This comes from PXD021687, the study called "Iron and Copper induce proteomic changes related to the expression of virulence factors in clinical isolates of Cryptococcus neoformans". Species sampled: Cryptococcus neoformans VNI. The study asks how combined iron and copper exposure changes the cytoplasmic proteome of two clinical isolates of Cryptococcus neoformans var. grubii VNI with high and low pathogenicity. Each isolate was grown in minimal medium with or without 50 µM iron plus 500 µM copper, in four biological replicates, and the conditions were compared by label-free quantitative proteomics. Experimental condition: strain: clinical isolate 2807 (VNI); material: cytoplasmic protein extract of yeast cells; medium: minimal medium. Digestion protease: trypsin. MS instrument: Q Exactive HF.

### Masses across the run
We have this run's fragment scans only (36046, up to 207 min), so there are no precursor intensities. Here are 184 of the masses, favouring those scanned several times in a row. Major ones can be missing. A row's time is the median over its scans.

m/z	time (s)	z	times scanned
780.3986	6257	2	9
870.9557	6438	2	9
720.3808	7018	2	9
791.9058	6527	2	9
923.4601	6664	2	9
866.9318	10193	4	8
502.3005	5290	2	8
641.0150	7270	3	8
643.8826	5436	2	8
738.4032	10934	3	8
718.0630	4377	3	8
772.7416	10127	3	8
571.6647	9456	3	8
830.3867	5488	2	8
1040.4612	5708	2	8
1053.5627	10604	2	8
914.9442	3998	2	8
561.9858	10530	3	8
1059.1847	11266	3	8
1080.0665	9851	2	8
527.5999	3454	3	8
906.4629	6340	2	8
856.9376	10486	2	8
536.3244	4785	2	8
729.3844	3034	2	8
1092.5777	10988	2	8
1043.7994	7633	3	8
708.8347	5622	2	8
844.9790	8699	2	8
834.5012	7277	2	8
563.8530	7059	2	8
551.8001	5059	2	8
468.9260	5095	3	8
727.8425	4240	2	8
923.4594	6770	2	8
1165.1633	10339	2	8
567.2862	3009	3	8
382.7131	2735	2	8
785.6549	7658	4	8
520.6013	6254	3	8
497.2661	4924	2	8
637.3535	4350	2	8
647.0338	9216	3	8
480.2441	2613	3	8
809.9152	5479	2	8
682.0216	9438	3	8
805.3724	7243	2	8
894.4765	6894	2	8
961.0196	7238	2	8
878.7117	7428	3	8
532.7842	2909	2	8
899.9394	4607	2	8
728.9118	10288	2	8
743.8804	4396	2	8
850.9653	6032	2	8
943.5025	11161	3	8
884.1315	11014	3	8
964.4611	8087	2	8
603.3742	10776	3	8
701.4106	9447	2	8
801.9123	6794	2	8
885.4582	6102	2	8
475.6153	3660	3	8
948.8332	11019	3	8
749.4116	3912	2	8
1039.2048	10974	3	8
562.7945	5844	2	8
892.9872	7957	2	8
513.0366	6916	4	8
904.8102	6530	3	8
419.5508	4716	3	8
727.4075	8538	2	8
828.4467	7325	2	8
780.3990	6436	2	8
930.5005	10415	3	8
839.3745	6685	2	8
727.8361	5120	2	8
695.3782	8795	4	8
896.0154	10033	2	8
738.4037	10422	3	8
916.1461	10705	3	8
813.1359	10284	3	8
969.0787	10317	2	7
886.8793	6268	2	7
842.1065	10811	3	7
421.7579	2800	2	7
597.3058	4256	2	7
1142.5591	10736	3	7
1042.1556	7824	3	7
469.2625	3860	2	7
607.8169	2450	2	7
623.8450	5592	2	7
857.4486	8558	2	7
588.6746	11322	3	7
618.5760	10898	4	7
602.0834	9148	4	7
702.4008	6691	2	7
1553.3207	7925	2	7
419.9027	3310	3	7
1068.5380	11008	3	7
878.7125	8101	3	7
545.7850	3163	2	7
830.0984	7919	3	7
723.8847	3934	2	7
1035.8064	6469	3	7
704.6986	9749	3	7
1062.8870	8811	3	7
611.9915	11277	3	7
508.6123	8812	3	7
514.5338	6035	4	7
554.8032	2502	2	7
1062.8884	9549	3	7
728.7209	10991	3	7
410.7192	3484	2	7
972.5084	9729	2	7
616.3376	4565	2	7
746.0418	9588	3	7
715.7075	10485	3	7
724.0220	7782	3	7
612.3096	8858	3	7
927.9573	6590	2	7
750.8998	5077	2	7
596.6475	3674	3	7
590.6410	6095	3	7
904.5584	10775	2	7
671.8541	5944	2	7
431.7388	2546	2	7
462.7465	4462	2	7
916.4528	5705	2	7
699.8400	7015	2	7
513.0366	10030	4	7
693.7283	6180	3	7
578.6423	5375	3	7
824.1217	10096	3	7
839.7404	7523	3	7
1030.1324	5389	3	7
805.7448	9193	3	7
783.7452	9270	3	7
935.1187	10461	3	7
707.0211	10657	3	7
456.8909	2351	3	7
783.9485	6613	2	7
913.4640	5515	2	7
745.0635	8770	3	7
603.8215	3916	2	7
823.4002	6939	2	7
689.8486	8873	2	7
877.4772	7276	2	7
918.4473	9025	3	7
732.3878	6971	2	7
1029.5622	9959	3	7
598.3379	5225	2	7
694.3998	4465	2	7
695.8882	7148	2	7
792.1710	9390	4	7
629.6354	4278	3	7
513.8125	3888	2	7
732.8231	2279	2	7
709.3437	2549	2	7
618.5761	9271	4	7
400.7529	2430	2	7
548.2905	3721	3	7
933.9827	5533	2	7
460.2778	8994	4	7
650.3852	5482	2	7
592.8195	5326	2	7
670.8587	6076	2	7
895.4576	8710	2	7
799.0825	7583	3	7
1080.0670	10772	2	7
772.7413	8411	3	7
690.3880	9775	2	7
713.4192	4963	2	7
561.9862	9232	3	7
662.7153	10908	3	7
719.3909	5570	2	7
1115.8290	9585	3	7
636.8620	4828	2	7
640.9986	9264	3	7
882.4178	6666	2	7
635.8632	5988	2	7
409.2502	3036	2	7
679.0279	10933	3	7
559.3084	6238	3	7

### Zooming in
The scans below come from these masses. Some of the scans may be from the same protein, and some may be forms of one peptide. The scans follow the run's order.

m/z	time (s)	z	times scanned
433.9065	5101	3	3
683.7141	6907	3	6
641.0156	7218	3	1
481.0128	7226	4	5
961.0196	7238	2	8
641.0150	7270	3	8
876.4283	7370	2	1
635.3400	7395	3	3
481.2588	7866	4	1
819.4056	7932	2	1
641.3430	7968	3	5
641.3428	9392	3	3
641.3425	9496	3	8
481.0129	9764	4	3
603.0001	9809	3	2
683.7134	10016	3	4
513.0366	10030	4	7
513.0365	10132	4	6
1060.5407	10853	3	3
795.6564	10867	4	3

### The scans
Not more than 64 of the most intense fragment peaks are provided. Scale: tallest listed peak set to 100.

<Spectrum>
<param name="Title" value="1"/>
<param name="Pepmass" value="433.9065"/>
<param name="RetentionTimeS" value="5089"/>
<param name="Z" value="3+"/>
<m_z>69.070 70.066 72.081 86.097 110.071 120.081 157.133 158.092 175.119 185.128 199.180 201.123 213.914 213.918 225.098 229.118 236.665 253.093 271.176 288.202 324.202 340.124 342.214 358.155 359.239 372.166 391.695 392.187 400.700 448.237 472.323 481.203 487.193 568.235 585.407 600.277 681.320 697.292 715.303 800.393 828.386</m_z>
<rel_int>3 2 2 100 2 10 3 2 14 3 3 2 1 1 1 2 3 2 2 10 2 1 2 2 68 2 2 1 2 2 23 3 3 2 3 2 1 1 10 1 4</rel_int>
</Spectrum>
Hits:
* FSHDLDLIALR	99%
What each peak is: {"86.10": "imm L/I", "110.07": "imm H", "120.08": "imm F", "157.13": "internal IA-CO", "158.09": "y1-NH3", "175.12": "y1", "185.13": "internal IA", "201.12": "internal DL-CO", "225.10": "internal SH", "229.12": "internal DL", "236.67": "y4²⁺", "253.09": "internal HD", "271.18": "y2-NH3", "288.20": "y2", "340.12": "internal SHD", "342.21": "y3-NH3", "358.16": "b6²⁺", "359.24": "y3", "372.17": "b3", "472.32": "y4", "481.20": "internal HDLD", "487.19": "b4", "585.41": "y5", "600.28": "b5", "697.29": "b6-H2O", "715.30": "b6", "800.39": "a7", "828.39": "b7"}

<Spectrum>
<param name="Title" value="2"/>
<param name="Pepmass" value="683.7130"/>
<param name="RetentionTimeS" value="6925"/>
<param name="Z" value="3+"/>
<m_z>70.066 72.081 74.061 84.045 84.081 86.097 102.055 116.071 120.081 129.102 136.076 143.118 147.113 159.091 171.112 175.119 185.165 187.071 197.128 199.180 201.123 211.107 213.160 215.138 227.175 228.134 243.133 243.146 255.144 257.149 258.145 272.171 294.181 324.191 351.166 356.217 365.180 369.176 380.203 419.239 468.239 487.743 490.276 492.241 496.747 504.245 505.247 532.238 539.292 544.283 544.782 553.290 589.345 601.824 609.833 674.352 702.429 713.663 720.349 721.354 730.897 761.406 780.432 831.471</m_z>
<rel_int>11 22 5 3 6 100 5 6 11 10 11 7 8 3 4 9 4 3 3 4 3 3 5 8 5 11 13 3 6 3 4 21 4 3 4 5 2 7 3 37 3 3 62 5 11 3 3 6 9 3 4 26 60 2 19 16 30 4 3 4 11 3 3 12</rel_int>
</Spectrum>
Hits:
* KNHNGPLSSGLLELVAFPR	99%
What each peak is: {"70.07": "imm P", "72.08": "imm V", "84.05": "imm E-H2O", "84.08": "imm K-NH3", "86.10": "imm L/I", "102.06": "imm E", "120.08": "imm F", "143.12": "internal GL-CO", "171.11": "internal GL", "175.12": "y1", "185.17": "internal LV-CO", "199.18": "internal LL-CO", "201.12": "internal LS", "213.16": "internal LV", "215.14": "internal LE-CO", "227.18": "internal LL", "243.13": "internal LE", "243.15": "b2", "255.14": "y2-NH3", "258.15": "internal SGL", "272.17": "y2", "356.22": "internal LLE", "380.20": "b3", "419.24": "y3", "468.24": "b9²⁺", "487.74": "b10-H2O²⁺", "490.28": "y4", "496.75": "b10²⁺", "544.28": "b11-H2O²⁺", "544.78": "b11-NH3²⁺", "553.29": "b11²⁺", "589.35": "y5", "609.83": "b12²⁺", "674.35": "b13²⁺", "702.43": "y6", "730.90": "b14²⁺", "761.41": "b7", "780.43": "b15²⁺", "831.47": "y7"}

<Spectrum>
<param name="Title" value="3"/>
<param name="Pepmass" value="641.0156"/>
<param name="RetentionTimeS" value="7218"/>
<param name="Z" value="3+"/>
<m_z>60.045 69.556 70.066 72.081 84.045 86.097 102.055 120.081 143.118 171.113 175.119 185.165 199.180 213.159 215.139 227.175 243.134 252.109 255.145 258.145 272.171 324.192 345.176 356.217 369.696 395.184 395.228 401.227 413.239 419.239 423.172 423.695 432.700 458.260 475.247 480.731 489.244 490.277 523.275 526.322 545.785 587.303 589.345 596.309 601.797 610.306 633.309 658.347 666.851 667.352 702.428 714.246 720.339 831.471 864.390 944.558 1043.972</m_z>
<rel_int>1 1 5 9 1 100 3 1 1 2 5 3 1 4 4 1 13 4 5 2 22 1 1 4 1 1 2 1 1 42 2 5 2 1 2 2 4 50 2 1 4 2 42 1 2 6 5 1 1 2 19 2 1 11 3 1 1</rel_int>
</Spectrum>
Relative to scan 2, the neutral mass is about 128.09 Da lighter. Shared peaks include scan 2's y1, y2, y3, y4, y5, y6 and y7. Shifted by that mass, divided by the ion's charge: that scan's b3 to 252.11 (b2 here), b7 to 633.31 (b6 here), b10²⁺ to 432.70 (b9²⁺ here), b11²⁺ to 489.24 (b10²⁺ here), b12²⁺ to 545.79 (b11²⁺ here).
Hits:
* NHNGPLSSGLLELVAFPR	99%
What each peak is: {"60.05": "imm S", "70.07": "imm P", "72.08": "imm V", "84.05": "imm E-H2O", "86.10": "imm L/I", "102.06": "imm E", "120.08": "imm F", "143.12": "internal GL-CO", "171.11": "internal GL", "175.12": "y1", "185.17": "internal LV-CO", "199.18": "internal LL-CO", "213.16": "internal LV", "215.14": "internal LE-CO", "227.18": "internal LL", "243.13": "internal LE", "252.11": "b2", "255.15": "y2-NH3", "258.15": "internal SGL", "272.17": "y2", "345.18": "internal LSSG", "356.22": "internal LLE", "395.18": "b8-H2O²⁺", "401.23": "y3-H2O", "413.24": "internal GLLE", "419.24": "y3", "423.17": "b4", "423.70": "b9-H2O²⁺", "432.70": "b9²⁺", "480.73": "b10-NH3²⁺", "489.24": "b10²⁺", "490.28": "y4", "545.79": "b11²⁺", "589.35": "y5", "601.80": "b12-NH3²⁺", "610.31": "b12²⁺", "633.31": "b6", "666.85": "b13²⁺", "702.43": "y6", "720.34": "b7", "831.47": "y7", "864.39": "b9", "944.56": "y8"}

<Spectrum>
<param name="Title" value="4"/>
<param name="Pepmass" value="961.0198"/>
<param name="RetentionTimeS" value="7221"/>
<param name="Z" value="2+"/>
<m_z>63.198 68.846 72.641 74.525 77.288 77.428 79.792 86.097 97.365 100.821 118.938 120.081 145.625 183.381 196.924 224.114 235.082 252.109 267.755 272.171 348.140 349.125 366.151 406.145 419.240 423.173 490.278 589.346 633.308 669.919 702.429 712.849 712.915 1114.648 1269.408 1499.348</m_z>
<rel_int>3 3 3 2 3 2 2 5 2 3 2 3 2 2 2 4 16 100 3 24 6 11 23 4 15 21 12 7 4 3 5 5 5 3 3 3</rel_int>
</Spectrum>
The same neutral mass as scan 3, in a different charge state and at about the same time. Recurring here: that scan's b2, b4, b6, y2, y3, y4, y5 and y6.
Hits:
* NHNGPLSSGLLELVAFPR	99%
What each peak is: {"86.10": "imm L/I", "120.08": "imm F", "224.11": "a2", "235.08": "b2-NH3", "252.11": "b2", "272.17": "y2", "348.14": "b3-H2O", "349.13": "b3-NH3", "366.15": "b3", "406.15": "b4-NH3", "419.24": "y3", "423.17": "b4", "490.28": "y4", "589.35": "y5", "633.31": "b6", "702.43": "y6"}

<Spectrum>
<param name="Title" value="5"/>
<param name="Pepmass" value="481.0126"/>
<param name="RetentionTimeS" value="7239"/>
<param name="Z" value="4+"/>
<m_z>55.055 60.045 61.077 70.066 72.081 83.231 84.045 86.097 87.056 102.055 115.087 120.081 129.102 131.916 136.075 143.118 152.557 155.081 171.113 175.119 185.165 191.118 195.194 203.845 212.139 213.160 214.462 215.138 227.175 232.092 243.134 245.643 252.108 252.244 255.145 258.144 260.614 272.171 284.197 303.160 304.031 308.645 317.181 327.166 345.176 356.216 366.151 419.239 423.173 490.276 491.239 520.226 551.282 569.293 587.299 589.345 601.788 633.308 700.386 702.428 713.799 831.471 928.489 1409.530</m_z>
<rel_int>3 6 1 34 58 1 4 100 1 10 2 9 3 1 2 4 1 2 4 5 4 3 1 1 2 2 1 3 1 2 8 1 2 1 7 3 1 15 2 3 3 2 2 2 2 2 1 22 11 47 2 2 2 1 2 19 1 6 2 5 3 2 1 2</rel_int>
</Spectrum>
Same neutral mass as scan 3, in a different charge state and at about the same time. Shared peaks include that scan's b6, y1, y2, y3, y4, y5, y6 and y7.
Hits:
* NHNGPLSSGLLELVAFPR	99%
What each peak is: {"60.05": "imm S", "70.07": "imm P", "72.08": "imm V", "84.05": "imm E-H2O", "86.10": "imm L/I", "87.06": "a1", "102.06": "imm E", "120.08": "imm F", "143.12": "internal GL-CO", "155.08": "internal GP", "171.11": "internal GL", "175.12": "y1", "185.17": "internal LV-CO", "213.16": "internal LV", "215.14": "internal LE-CO", "227.18": "internal LL", "232.09": "internal SSG", "243.13": "internal LE", "245.64": "y4²⁺", "252.11": "b2", "255.15": "y2-NH3", "258.14": "internal SGL", "260.61": "b5²⁺", "272.17": "y2", "284.20": "internal GLL", "308.65": "b6-NH3²⁺", "345.18": "internal LSSG", "356.22": "internal LLE", "366.15": "b3", "419.24": "y3", "423.17": "b4", "490.28": "y4", "520.23": "b5", "589.35": "y5", "601.79": "b12-NH3²⁺", "633.31": "b6", "702.43": "y6", "831.47": "y7"}

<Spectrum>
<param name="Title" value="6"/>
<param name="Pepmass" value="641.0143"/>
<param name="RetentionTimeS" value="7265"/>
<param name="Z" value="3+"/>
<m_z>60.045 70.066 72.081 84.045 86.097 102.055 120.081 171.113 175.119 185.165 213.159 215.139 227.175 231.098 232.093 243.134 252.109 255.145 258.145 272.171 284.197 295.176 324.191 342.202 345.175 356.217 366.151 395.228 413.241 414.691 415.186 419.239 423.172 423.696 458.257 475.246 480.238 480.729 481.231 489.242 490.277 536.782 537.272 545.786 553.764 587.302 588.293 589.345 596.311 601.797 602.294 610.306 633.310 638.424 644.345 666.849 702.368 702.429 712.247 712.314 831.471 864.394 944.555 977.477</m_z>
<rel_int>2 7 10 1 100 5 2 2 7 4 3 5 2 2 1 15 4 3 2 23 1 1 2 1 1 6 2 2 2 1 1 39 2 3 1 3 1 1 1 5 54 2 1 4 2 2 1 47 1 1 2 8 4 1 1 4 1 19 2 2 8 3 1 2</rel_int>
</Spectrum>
Same neutral mass as scan 5, in a different charge state and at about the same time. Shared peaks include that scan's b6, y1, y2, y3, y4, y5, y6 and y7.
Hits:
* NHNGPLSSGLLELVAFPR	99%
What each peak is: {"60.05": "imm S", "70.07": "imm P", "72.08": "imm V", "84.05": "imm E-H2O", "86.10": "imm L/I", "102.06": "imm E", "120.08": "imm F", "171.11": "internal GL", "175.12": "y1", "185.17": "internal LV-CO", "213.16": "internal LV", "215.14": "internal LE-CO", "227.18": "internal LL", "232.09": "internal SSG", "243.13": "internal LE", "252.11": "b2", "255.15": "y2-NH3", "258.15": "internal SGL", "272.17": "y2", "284.20": "internal GLL", "295.18": "y5²⁺", "324.19": "internal ELV-H2O", "342.20": "internal ELV", "345.18": "internal LSSG", "356.22": "internal LLE", "366.15": "b3", "413.24": "internal GLLE", "419.24": "y3", "423.17": "b4", "423.70": "b9-H2O²⁺", "480.24": "b10-H2O²⁺", "480.73": "b10-NH3²⁺", "481.23": "b10-NH3²⁺+i", "489.24": "b10²⁺", "490.28": "y4", "536.78": "b11-H2O²⁺", "537.27": "b11-NH3²⁺", "545.79": "b11²⁺", "589.35": "y5", "601.80": "b12-NH3²⁺", "602.29": "b12-NH3²⁺+i", "610.31": "b12²⁺", "633.31": "b6", "666.85": "b13²⁺", "702.43": "y6", "831.47": "y7", "864.39": "b9", "944.56": "y8", "977.48": "b10"}

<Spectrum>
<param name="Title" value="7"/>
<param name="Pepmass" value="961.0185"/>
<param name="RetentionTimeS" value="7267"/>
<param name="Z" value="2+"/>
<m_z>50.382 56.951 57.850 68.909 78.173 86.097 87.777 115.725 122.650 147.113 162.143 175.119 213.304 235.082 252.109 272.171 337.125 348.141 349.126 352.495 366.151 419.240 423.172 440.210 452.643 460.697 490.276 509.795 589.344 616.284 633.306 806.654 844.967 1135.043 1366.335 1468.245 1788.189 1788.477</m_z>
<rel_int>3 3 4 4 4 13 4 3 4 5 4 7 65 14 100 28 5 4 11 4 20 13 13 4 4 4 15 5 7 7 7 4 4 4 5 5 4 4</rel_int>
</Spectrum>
The same neutral mass as scan 5, at another charge and at about the same time. Recurring here: that scan's b3, b4, b6, y1, y2, y3, y4 and y5.
Hits:
* NHNGPLSSGLLELVAFPR	99%
What each peak is: {"86.10": "imm L/I", "175.12": "y1", "235.08": "b2-NH3", "252.11": "b2", "272.17": "y2", "348.14": "b3-H2O", "349.13": "b3-NH3", "366.15": "b3", "419.24": "y3", "423.17": "b4", "490.28": "y4", "589.34": "y5", "616.28": "b6-NH3", "633.31": "b6"}

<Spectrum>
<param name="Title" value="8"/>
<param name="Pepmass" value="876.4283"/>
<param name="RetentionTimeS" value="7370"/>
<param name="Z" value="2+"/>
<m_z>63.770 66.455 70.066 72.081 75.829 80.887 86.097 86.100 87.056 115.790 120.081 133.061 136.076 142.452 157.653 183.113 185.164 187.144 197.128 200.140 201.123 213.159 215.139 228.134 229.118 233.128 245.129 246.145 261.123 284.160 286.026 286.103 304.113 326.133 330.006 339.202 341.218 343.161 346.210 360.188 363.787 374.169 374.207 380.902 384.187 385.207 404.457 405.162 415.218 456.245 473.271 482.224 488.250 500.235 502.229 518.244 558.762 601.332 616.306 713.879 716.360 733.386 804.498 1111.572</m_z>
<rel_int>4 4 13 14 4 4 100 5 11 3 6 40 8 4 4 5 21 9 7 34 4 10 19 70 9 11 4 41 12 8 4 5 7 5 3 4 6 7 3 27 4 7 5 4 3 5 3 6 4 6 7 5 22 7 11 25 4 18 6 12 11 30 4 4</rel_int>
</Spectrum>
Hits:
* LTSTDPFEQPYINLN	99%
What each peak is: {"70.07": "imm P", "86.10": "imm L/I", "87.06": "imm N", "120.08": "imm F", "133.06": "y1", "136.08": "imm Y", "187.14": "a2", "197.13": "b2-H2O", "215.14": "b2", "228.13": "y2-H2O", "229.12": "y2-NH3", "233.13": "internal PY-CO", "245.13": "internal PF", "246.15": "y2", "261.12": "internal PY", "284.16": "b3-H2O", "286.10": "internal STD-H2O", "304.11": "internal STD", "341.22": "internal INL", "343.16": "y3-NH3", "360.19": "y3", "374.17": "internal PFE", "374.21": "internal PYI", "385.21": "b4-H2O", "405.16": "internal TSTD", "456.25": "y4-NH3", "473.27": "y4", "488.25": "internal PYIN", "500.24": "b5-H2O", "502.23": "internal PFEQ", "518.24": "b5", "601.33": "internal PYINL", "716.36": "y6-NH3", "733.39": "y6"}

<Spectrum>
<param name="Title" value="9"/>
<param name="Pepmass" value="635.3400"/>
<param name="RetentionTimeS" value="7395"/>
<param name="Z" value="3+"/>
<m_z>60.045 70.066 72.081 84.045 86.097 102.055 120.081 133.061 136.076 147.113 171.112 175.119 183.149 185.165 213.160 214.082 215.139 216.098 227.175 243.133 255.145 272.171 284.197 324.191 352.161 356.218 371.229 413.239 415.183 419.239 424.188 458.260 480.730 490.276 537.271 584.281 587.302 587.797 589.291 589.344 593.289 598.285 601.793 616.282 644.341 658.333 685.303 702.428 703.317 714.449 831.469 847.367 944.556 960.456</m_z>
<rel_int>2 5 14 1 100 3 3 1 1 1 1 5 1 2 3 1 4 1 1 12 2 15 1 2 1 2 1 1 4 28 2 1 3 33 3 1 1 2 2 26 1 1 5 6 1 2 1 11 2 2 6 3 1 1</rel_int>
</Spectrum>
Hits:
* N(-17.03)HNGPLSSGLLELVAFPR	35%
* NHN(-17.03)GPLSSGLLELVAFPR	35%
* something unlisted	30%
What each peak is under the best match: {"60.05": "imm S", "70.07": "imm P", "72.08": "imm V", "84.05": "imm E-H2O", "86.10": "imm L/I", "102.06": "imm E", "120.08": "imm F", "171.11": "internal GL", "175.12": "y1", "185.17": "internal LV-CO", "213.16": "internal LV", "215.14": "internal LE-CO", "227.18": "internal LL", "243.13": "internal LE", "255.15": "y2-NH3", "272.17": "y2", "284.20": "internal GLL", "352.16": "b7²⁺", "356.22": "internal LLE", "371.23": "internal SGLL", "413.24": "internal GLLE", "415.18": "b9-H2O²⁺", "419.24": "y3", "424.19": "b9²⁺", "480.73": "b10²⁺", "490.28": "y4", "537.27": "b11²⁺", "589.34": "y5", "601.79": "b12²⁺", "616.28": "b6", "658.33": "b13²⁺", "685.30": "b7-H2O", "702.43": "y6", "703.32": "b7", "831.47": "y7", "847.37": "b9", "944.56": "y8", "960.46": "b10"}

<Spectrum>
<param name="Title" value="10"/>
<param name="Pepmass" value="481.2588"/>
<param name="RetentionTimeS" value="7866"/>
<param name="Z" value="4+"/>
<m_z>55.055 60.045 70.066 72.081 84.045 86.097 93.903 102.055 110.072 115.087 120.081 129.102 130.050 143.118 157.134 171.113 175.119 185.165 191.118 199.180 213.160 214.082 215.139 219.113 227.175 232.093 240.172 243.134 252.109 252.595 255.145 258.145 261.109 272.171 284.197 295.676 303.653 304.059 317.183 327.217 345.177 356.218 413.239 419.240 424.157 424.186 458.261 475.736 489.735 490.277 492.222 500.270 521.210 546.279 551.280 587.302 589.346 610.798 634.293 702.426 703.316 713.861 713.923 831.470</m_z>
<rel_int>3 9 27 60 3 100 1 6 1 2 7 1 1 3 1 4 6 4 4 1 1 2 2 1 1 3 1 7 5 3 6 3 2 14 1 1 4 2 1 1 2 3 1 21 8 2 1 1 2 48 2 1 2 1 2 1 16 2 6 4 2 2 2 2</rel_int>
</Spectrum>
Compared with scan 4, the neutral mass is about 0.98 Da heavier. Shared peaks include that scan's b2, y2, y3, y4, y5 and y6. Shifted by that mass: scan 4's b4 to 424.16, b6 to 634.29.
Hits:
* NHN(+0.98)GPLSSGLLELVAFPR	95%
What each peak is: {"60.05": "imm S", "70.07": "imm P", "72.08": "imm V", "84.05": "imm E-H2O", "86.10": "imm L/I", "102.06": "imm E", "110.07": "imm H", "120.08": "imm F", "143.12": "internal GL-CO", "171.11": "internal GL", "175.12": "y1", "185.17": "internal LV-CO", "191.12": "internal AF-CO", "199.18": "internal LL-CO", "213.16": "internal LV", "214.08": "internal SSG-H2O", "215.14": "internal LE-CO", "219.11": "internal AF", "227.18": "internal LL", "232.09": "internal SSG", "243.13": "internal LE", "252.11": "b2", "252.60": "b5-NH3²⁺", "255.15": "y2-NH3", "258.15": "internal SGL", "261.11": "b5²⁺", "272.17": "y2", "284.20": "internal GLL", "345.18": "internal LSSG", "356.22": "internal LLE", "413.24": "internal GLLE", "419.24": "y3", "424.16": "b4", "424.19": "b9-H2O²⁺", "489.74": "b10²⁺", "490.28": "y4", "521.21": "b5", "546.28": "b11²⁺", "589.35": "y5", "610.80": "b12²⁺", "634.29": "b6", "702.43": "y6", "703.32": "b7-H2O", "831.47": "y7"}

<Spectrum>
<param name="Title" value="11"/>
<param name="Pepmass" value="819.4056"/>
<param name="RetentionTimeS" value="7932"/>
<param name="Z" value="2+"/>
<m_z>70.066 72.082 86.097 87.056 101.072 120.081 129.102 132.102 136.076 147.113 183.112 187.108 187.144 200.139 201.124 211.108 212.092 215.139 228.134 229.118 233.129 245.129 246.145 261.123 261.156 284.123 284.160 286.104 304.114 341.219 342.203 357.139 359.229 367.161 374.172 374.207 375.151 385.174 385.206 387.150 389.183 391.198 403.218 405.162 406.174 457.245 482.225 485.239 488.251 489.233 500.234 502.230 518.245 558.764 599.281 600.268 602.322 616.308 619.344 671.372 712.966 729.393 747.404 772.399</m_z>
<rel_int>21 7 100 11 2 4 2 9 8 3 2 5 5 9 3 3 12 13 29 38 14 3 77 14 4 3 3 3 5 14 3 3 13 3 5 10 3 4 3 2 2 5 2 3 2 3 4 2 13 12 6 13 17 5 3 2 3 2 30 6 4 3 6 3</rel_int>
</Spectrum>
Against scan 8, the neutral mass is about 114.05 Da lighter. The peaks in common include scan 8's b2 and b5. Shifted by that mass: scan 8's y2 to 132.10 (y1 here), y3 to 246.15 (y2 here), y4 to 359.23 (y3 here), y6 to 619.34 (y5 here).
Hits:
* LTSTDPFEQPYINL	99%
What each peak is: {"70.07": "imm P", "86.10": "imm L/I", "87.06": "imm N", "101.07": "imm Q", "120.08": "imm F", "132.10": "y1", "136.08": "imm Y", "187.14": "a2", "215.14": "b2", "228.13": "y2-H2O", "229.12": "y2-NH3", "233.13": "internal PY-CO", "245.13": "internal PF", "246.15": "y2", "261.12": "internal PY", "284.16": "b3-H2O", "286.10": "internal STD-H2O", "304.11": "internal STD", "341.22": "y3-H2O", "342.20": "y3-NH3", "359.23": "y3", "374.17": "internal PFE", "374.21": "internal PYI", "385.21": "b4-H2O", "389.18": "internal QPY", "391.20": "internal YIN", "403.22": "b4", "405.16": "internal TSTD", "488.25": "internal PYIN", "500.23": "b5-H2O", "502.23": "internal PFEQ", "518.25": "b5", "599.28": "internal PFEQP", "602.32": "y5-NH3", "619.34": "y5", "747.40": "y6"}

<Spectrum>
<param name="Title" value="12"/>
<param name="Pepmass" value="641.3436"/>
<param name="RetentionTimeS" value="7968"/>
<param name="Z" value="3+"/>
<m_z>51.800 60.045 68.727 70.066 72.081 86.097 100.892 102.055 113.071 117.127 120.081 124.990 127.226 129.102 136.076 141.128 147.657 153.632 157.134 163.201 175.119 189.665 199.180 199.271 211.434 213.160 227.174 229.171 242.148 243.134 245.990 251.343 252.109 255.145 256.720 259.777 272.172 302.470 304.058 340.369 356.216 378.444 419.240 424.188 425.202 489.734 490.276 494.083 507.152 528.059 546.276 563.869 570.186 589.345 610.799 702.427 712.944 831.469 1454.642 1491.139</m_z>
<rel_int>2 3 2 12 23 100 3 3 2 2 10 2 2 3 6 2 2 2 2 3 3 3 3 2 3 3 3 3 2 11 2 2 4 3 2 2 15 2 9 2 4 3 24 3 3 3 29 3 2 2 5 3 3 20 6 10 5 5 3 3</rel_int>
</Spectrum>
The same neutral mass as scan 10, in a different charge state, but 2 min later. Recurring here: that scan's b12²⁺, y1, y2, y3, y4, y5, y6 and y7.
Hits:
* NHN(+0.98)GPLSSGLLELVAFPR	90%
What each peak is: {"60.05": "imm S", "70.07": "imm P", "72.08": "imm V", "86.10": "imm L/I", "102.06": "imm E", "120.08": "imm F", "175.12": "y1", "199.18": "internal LL-CO", "213.16": "internal LV", "227.17": "internal LL", "243.13": "internal LE", "252.11": "b2", "255.15": "y2-NH3", "272.17": "y2", "356.22": "internal LLE", "419.24": "y3", "424.19": "b9-H2O²⁺", "489.73": "b10²⁺", "490.28": "y4", "546.28": "b11²⁺", "589.35": "y5", "610.80": "b12²⁺", "702.43": "y6", "831.47": "y7"}

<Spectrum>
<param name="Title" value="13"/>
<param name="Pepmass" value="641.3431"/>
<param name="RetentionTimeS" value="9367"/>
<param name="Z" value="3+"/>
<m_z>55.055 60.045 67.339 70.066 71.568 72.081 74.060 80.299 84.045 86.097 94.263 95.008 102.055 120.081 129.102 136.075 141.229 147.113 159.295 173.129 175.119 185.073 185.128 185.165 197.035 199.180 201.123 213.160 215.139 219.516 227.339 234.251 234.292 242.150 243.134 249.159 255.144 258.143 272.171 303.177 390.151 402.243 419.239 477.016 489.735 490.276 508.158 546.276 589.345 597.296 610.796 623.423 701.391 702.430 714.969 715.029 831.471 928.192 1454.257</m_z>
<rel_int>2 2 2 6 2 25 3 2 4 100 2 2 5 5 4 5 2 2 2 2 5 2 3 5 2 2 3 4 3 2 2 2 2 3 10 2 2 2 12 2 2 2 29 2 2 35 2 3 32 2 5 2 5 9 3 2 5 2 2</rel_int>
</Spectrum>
Same neutral mass as scan 10, in a different charge state, but 25 min later. Shared peaks include that scan's b12²⁺, y1, y2, y3, y4, y5, y6 and y7.
Hits:
* NHN(+0.98)GPLSSGLLELVAFPR	65%
* N(+0.98)HNGPLSSGLLELVAFPR	20%
What each peak is under the best match: {"60.05": "imm S", "70.07": "imm P", "72.08": "imm V", "84.05": "imm E-H2O", "86.10": "imm L/I", "102.06": "imm E", "120.08": "imm F", "173.13": "internal LS-CO", "175.12": "y1", "185.17": "internal LV-CO", "201.12": "internal LS", "213.16": "internal LV", "215.14": "internal LE-CO", "243.13": "internal LE", "255.14": "y2-NH3", "258.14": "internal SGL", "272.17": "y2", "419.24": "y3", "489.74": "b10²⁺", "490.28": "y4", "546.28": "b11²⁺", "589.35": "y5", "610.80": "b12²⁺", "702.43": "y6", "831.47": "y7"}

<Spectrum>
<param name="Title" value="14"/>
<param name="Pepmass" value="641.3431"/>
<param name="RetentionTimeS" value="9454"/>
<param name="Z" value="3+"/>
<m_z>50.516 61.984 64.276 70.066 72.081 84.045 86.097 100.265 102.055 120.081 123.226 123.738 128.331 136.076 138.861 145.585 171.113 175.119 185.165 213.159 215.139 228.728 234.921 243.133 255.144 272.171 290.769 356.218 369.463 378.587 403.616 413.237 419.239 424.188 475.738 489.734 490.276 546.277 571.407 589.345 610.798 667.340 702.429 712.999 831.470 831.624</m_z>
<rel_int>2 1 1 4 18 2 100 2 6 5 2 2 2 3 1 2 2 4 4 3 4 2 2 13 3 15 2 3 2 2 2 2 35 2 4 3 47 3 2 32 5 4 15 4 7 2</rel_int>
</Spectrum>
The same neutral mass as scan 10, in a different charge state, but 26 min later. Recurring here: that scan's b12²⁺, y1, y2, y3, y4, y5, y6 and y7.
Hits:
* NHN(+0.98)GPLSSGLLELVAFPR	60%
* N(+0.98)HNGPLSSGLLELVAFPR	25%
What each peak is under the best match: {"70.07": "imm P", "72.08": "imm V", "84.05": "imm E-H2O", "86.10": "imm L/I", "102.06": "imm E", "120.08": "imm F", "171.11": "internal GL", "175.12": "y1", "185.17": "internal LV-CO", "213.16": "internal LV", "215.14": "internal LE-CO", "243.13": "internal LE", "255.14": "y2-NH3", "272.17": "y2", "356.22": "internal LLE", "413.24": "internal GLLE", "419.24": "y3", "424.19": "b9-H2O²⁺", "489.73": "b10²⁺", "490.28": "y4", "546.28": "b11²⁺", "589.35": "y5", "610.80": "b12²⁺", "667.34": "b13²⁺", "702.43": "y6", "831.47": "y7"}

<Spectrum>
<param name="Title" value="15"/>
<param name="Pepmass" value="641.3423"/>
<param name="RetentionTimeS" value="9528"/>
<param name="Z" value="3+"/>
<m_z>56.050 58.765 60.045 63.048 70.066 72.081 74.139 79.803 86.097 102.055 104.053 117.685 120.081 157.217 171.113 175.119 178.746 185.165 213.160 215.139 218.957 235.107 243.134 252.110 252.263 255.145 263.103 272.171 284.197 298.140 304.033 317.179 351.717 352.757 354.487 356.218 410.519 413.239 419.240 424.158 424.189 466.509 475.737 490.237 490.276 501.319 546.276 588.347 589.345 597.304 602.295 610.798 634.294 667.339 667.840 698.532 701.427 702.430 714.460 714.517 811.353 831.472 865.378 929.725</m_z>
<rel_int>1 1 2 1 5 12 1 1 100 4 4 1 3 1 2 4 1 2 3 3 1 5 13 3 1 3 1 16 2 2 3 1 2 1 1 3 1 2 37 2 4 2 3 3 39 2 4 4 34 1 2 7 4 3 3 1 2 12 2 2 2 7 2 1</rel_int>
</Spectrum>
Same neutral mass as scan 10, at another charge, but 28 min later. The peaks in common include scan 10's b12²⁺, y1, y2, y3, y4, y5, y6 and y7.
Hits:
* NHN(+0.98)GPLSSGLLELVAFPR	90%
What each peak is: {"60.05": "imm S", "70.07": "imm P", "72.08": "imm V", "86.10": "imm L/I", "102.06": "imm E", "120.08": "imm F", "171.11": "internal GL", "175.12": "y1", "185.17": "internal LV-CO", "213.16": "internal LV", "215.14": "internal LE-CO", "243.13": "internal LE", "252.11": "b2", "255.15": "y2-NH3", "272.17": "y2", "284.20": "internal GLL", "351.72": "y6²⁺", "356.22": "internal LLE", "413.24": "internal GLLE", "419.24": "y3", "424.16": "b4", "424.19": "b9-H2O²⁺", "490.28": "y4", "546.28": "b11²⁺", "589.35": "y5", "610.80": "b12²⁺", "634.29": "b6", "667.34": "b13²⁺", "667.84": "b13²⁺+i", "702.43": "y6", "831.47": "y7", "865.38": "b9"}

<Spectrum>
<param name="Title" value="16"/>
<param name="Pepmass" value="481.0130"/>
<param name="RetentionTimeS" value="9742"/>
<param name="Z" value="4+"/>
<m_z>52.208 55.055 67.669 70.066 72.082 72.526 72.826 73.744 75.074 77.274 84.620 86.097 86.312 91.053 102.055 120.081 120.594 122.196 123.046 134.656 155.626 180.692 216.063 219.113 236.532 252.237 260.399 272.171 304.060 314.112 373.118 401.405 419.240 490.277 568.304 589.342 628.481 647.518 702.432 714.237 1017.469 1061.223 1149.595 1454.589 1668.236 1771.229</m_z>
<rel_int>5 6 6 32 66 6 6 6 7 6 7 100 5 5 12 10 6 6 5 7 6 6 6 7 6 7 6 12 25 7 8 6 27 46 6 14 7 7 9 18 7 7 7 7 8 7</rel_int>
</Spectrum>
The same neutral mass as scan 7, at another charge, but 41 min later. The peaks in common include scan 7's y2, y3, y4 and y5.
Hits:
* NHNGPLSSGLLELVAFPR	90%
What each peak is: {"70.07": "imm P", "72.08": "imm V", "86.10": "imm L/I", "102.06": "imm E", "120.08": "imm F", "219.11": "internal AF", "272.17": "y2", "419.24": "y3", "490.28": "y4", "589.34": "y5", "702.43": "y6"}

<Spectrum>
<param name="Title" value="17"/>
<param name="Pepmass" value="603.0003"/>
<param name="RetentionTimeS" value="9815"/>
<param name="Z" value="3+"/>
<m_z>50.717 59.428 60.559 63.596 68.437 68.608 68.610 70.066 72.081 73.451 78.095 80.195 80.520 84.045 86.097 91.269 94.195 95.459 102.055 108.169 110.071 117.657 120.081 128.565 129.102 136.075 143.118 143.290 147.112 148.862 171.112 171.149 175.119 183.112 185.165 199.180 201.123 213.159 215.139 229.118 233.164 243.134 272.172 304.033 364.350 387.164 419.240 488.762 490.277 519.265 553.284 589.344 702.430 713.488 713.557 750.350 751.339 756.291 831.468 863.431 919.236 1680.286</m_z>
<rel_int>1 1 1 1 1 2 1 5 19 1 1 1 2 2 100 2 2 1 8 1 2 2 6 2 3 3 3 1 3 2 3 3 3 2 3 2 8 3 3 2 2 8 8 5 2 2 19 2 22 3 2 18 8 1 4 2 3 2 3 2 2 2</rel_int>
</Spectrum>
Relative to scan 6, the neutral mass is about 114.04 Da lighter. Shared peaks include that scan's y1, y2, y3, y4, y5, y6 and y7. Moved by the same mass, divided by the ion's charge: scan 6's b6 to 519.27 (b5 here), b9 to 750.35 (b8 here), b10 to 863.43 (b9 here), b11²⁺ to 488.76 (b10²⁺ here), b12²⁺ to 553.28 (b11²⁺ here).
Hits:
* HNGPLSSGLLELVAFPR	99%
What each peak is: {"70.07": "imm P", "72.08": "imm V", "84.05": "imm E-H2O", "86.10": "imm L/I", "102.06": "imm E", "110.07": "imm H", "120.08": "imm F", "143.12": "internal GL-CO", "171.11": "internal GL", "175.12": "y1", "183.11": "internal LS-H2O", "185.17": "internal LV-CO", "201.12": "internal LS", "213.16": "internal LV", "215.14": "internal LE-CO", "243.13": "internal LE", "272.17": "y2", "419.24": "y3", "488.76": "b10²⁺", "490.28": "y4", "519.27": "b5", "553.28": "b11²⁺", "589.34": "y5", "702.43": "y6", "750.35": "b8", "831.47": "y7", "863.43": "b9"}

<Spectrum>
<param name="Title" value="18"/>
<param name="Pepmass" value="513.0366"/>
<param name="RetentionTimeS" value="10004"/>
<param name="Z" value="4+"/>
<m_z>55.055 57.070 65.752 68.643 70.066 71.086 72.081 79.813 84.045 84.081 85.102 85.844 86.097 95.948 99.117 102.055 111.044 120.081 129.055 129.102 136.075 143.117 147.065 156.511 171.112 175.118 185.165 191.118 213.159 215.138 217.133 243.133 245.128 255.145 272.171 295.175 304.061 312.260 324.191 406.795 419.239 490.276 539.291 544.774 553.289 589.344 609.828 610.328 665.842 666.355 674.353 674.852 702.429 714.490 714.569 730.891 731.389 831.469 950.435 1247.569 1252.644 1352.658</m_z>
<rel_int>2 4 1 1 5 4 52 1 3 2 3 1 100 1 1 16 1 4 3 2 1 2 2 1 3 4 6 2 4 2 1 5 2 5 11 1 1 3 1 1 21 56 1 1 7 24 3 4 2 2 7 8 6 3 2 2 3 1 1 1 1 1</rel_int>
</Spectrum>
The same neutral mass as scan 2, at another charge, but 51 min later. Shared peaks include that scan's b14²⁺, y1, y2, y3, y4, y5, y6 and y7.
Hits:
* KNHNGPLSSGLLELVAFPR	90%
What each peak is: {"70.07": "imm P", "72.08": "imm V", "84.05": "imm E-H2O", "84.08": "imm K-NH3", "86.10": "imm L/I", "102.06": "imm E", "120.08": "imm F", "143.12": "internal GL-CO", "171.11": "internal GL", "175.12": "y1", "185.17": "internal LV-CO", "213.16": "internal LV", "215.14": "internal LE-CO", "217.13": "internal FP-CO", "243.13": "internal LE", "245.13": "internal FP", "255.15": "y2-NH3", "272.17": "y2", "295.18": "y5²⁺", "419.24": "y3", "490.28": "y4", "544.77": "b11-NH3²⁺", "553.29": "b11²⁺", "589.34": "y5", "609.83": "b12²⁺", "665.84": "b13-NH3²⁺", "674.35": "b13²⁺", "674.85": "b13²⁺+i", "702.43": "y6", "730.89": "b14²⁺", "831.47": "y7"}

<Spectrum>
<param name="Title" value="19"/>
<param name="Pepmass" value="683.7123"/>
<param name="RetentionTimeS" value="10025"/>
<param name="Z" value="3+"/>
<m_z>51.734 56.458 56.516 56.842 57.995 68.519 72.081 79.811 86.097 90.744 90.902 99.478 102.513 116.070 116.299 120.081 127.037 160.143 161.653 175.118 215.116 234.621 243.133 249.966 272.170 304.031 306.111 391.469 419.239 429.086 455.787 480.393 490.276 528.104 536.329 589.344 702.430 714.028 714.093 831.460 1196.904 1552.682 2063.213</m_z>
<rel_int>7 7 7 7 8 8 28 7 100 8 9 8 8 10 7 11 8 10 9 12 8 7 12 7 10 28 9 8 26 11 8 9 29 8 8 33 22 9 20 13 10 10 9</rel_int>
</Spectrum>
The same precursor as scan 2, but 52 min later. Recurring here: scan 2's y1, y2, y3, y4, y5 and y6.
Hits:
* KNHNGPLSSGLLELVAFPR	90%
What each peak is: {"72.08": "imm V", "86.10": "imm L/I", "120.08": "imm F", "175.12": "y1", "243.13": "internal LE", "272.17": "y2", "419.24": "y3", "490.28": "y4", "589.34": "y5", "702.43": "y6"}

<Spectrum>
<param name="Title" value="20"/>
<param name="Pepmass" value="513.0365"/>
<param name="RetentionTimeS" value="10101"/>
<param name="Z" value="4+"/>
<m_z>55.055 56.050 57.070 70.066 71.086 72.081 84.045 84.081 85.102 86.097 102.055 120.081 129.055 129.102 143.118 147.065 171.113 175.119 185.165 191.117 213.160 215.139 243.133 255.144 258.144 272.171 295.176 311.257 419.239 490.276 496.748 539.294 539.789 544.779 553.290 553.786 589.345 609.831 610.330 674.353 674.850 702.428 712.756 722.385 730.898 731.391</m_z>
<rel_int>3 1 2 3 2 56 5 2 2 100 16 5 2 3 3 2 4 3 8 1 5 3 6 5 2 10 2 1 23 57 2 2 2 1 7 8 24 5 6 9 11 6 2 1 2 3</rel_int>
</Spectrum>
Same neutral mass as scan 2, at another charge, but 53 min later. Shared peaks include that scan's b13²⁺, b14²⁺, y1, y2, y3, y4, y5 and y6.
Hits:
* KNHNGPLSSGLLELVAFPR	99%
What each peak is: {"70.07": "imm P", "72.08": "imm V", "84.05": "imm E-H2O", "84.08": "imm K-NH3", "86.10": "imm L/I", "102.06": "imm E", "120.08": "imm F", "143.12": "internal GL-CO", "171.11": "internal GL", "175.12": "y1", "185.17": "internal LV-CO", "213.16": "internal LV", "215.14": "internal LE-CO", "243.13": "internal LE", "255.14": "y2-NH3", "258.14": "internal SGL", "272.17": "y2", "295.18": "y5²⁺", "419.24": "y3", "490.28": "y4", "496.75": "b10²⁺", "544.78": "b11-NH3²⁺", "553.29": "b11²⁺", "589.35": "y5", "609.83": "b12²⁺", "610.33": "b12²⁺+i", "674.35": "b13²⁺", "674.85": "b13²⁺+i", "702.43": "y6", "722.39": "b14-NH3²⁺", "730.90": "b14²⁺"}

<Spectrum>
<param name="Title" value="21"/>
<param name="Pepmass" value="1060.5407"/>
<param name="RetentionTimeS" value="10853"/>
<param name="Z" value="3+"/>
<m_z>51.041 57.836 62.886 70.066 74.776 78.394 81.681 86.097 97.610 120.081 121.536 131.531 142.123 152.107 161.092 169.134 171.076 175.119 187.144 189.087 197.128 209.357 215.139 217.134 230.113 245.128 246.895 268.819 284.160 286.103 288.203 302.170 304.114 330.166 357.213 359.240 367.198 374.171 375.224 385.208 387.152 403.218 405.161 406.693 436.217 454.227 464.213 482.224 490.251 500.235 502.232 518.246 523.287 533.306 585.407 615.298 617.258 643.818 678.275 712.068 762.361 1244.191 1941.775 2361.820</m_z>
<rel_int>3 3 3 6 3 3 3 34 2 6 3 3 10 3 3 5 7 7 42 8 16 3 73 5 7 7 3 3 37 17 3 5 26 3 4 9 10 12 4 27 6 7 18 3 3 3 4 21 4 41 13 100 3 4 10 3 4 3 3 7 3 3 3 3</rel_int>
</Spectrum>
Relative to scan 11, this peptide measures about 1541.80 Da heavier. The peaks in common include scan 11's b2, b4 and b5.
Hits:
* LTSTDPFEQPYINLNFFSHDLDLIALR	90%
What each peak is: {"70.07": "imm P", "86.10": "imm L/I", "120.08": "imm F", "161.09": "internal TS-CO", "171.08": "internal TS-H2O", "175.12": "y1", "187.14": "a2", "189.09": "internal TS", "197.13": "b2-H2O", "215.14": "b2", "217.13": "internal PF-CO", "245.13": "internal PF", "284.16": "b3-H2O", "286.10": "internal STD-H2O", "288.20": "y2", "302.17": "b3", "304.11": "internal STD", "359.24": "y3", "374.17": "internal PFE", "375.22": "a4", "385.21": "b4-H2O", "403.22": "b4", "405.16": "internal TSTD", "490.25": "a5", "500.24": "b5-H2O", "502.23": "internal PFEQ", "518.25": "b5", "533.31": "y9²⁺", "585.41": "y5", "615.30": "b6", "762.36": "b7"}

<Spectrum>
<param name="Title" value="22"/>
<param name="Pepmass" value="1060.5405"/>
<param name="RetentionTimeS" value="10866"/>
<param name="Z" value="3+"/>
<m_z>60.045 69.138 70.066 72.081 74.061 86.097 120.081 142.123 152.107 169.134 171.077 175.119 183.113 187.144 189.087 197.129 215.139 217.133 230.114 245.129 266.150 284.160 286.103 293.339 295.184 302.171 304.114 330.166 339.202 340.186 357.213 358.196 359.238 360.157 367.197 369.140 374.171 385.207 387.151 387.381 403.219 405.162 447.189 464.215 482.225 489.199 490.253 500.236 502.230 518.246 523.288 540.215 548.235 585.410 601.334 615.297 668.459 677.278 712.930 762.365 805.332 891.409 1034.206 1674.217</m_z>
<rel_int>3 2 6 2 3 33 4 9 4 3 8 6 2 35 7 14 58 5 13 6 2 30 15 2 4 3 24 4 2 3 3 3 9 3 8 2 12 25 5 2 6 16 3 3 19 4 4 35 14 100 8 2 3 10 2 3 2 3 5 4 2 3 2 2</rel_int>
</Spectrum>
Same precursor as scan 21 and at about the same time. Recurring here: scan 21's b3, b4, b5, b6, b7, y1, y3 and y5.
Hits:
* LTSTDPFEQPYINLNFFSHDLDLIALR	90%
What each peak is: {"60.05": "imm S", "70.07": "imm P", "74.06": "imm T", "86.10": "imm L/I", "120.08": "imm F", "171.08": "internal TS-H2O", "175.12": "y1", "187.14": "a2", "189.09": "internal TS", "197.13": "b2-H2O", "215.14": "b2", "217.13": "internal PF-CO", "245.13": "internal PF", "284.16": "b3-H2O", "286.10": "internal STD-H2O", "302.17": "b3", "304.11": "internal STD", "359.24": "y3", "360.16": "internal DPF", "374.17": "internal PFE", "385.21": "b4-H2O", "403.22": "b4", "405.16": "internal TSTD", "489.20": "internal DPFE", "490.25": "a5", "500.24": "b5-H2O", "502.23": "internal PFEQ", "518.25": "b5", "585.41": "y5", "601.33": "internal PYINL", "615.30": "b6", "762.37": "b7", "891.41": "b8"}

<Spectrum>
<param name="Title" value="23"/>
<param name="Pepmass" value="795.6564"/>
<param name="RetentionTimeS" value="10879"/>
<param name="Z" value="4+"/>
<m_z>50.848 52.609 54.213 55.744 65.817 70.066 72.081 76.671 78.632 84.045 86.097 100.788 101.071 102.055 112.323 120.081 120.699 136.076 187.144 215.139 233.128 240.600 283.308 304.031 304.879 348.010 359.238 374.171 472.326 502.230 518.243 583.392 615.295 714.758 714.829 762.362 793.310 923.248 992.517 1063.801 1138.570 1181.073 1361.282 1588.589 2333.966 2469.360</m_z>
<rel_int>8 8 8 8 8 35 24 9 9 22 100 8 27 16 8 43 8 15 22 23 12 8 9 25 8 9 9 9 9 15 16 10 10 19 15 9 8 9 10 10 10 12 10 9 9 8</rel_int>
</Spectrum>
Same neutral mass as scan 22, in a different charge state and at about the same time. Shared peaks include that scan's b2, b5, b6, b7 and y3.
Hits:
* LTSTDPFEQPYINLNFFSHDLDLIALR	60%
* something unlisted	40%
What each peak is: {"70.07": "imm P", "84.05": "imm E-H2O", "86.10": "imm L/I", "101.07": "imm Q", "102.06": "imm E", "120.08": "imm F", "136.08": "imm Y", "187.14": "a2", "215.14": "b2", "359.24": "y3", "374.17": "internal PFE", "472.33": "y4", "502.23": "internal PFEQ", "518.24": "b5", "615.30": "b6", "762.36": "b7"}

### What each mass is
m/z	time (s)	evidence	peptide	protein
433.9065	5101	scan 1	FSHDLDLIALR	Glucose-methanol-choline oxidoreductase (J9VS38)
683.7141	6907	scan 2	KNHNGPLSSGLLELVAFPR	Glucose-methanol-choline oxidoreductase (J9VS38)
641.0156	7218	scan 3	NHNGPLSSGLLELVAFPR	Glucose-methanol-choline oxidoreductase (J9VS38)
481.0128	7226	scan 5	NHNGPLSSGLLELVAFPR	Glucose-methanol-choline oxidoreductase (J9VS38)
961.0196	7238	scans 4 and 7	NHNGPLSSGLLELVAFPR	Glucose-methanol-choline oxidoreductase (J9VS38)
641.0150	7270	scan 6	NHNGPLSSGLLELVAFPR	Glucose-methanol-choline oxidoreductase (J9VS38)
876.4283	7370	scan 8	LTSTDPFEQPYINLN	Glucose-methanol-choline oxidoreductase (J9VS38)
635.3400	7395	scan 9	N(-17.03)HNGPLSSGLLELVAFPR (only a guess)	Glucose-methanol-choline oxidoreductase (J9VS38), if the peptide is right
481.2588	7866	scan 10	NHN(+0.98)GPLSSGLLELVAFPR	Glucose-methanol-choline oxidoreductase (J9VS38)
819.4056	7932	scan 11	LTSTDPFEQPYINL	Glucose-methanol-choline oxidoreductase (J9VS38)
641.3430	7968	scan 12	NHN(+0.98)GPLSSGLLELVAFPR	Glucose-methanol-choline oxidoreductase (J9VS38)
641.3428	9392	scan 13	NHN(+0.98)GPLSSGLLELVAFPR (site uncertain)	Glucose-methanol-choline oxidoreductase (J9VS38)
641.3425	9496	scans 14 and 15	NHN(+0.98)GPLSSGLLELVAFPR	Glucose-methanol-choline oxidoreductase (J9VS38)
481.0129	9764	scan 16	NHNGPLSSGLLELVAFPR	Glucose-methanol-choline oxidoreductase (J9VS38)
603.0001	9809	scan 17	HNGPLSSGLLELVAFPR	Glucose-methanol-choline oxidoreductase (J9VS38)
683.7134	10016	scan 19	KNHNGPLSSGLLELVAFPR	Glucose-methanol-choline oxidoreductase (J9VS38)
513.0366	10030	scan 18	KNHNGPLSSGLLELVAFPR	Glucose-methanol-choline oxidoreductase (J9VS38)
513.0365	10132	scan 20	KNHNGPLSSGLLELVAFPR	Glucose-methanol-choline oxidoreductase (J9VS38)
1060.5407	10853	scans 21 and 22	LTSTDPFEQPYINLNFFSHDLDLIALR	Glucose-methanol-choline oxidoreductase (J9VS38)
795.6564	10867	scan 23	LTSTDPFEQPYINLNFFSHDLDLIALR (uncertain)	Glucose-methanol-choline oxidoreductase (J9VS38), if the peptide is right

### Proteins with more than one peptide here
- Scans 1, 2, 3, 4, 5, 6, 7, 8, 10, 11, 12, 13, 14, 15, 16, 17, 18, 19, 20, 21 and 22: 7 peptides of Glucose-methanol-choline oxidoreductase (CNAG_05258, J9VS38). These scans cover residues 349-367 and 442-468 of its 588 residues. Scans 9 and 23 may belong here too.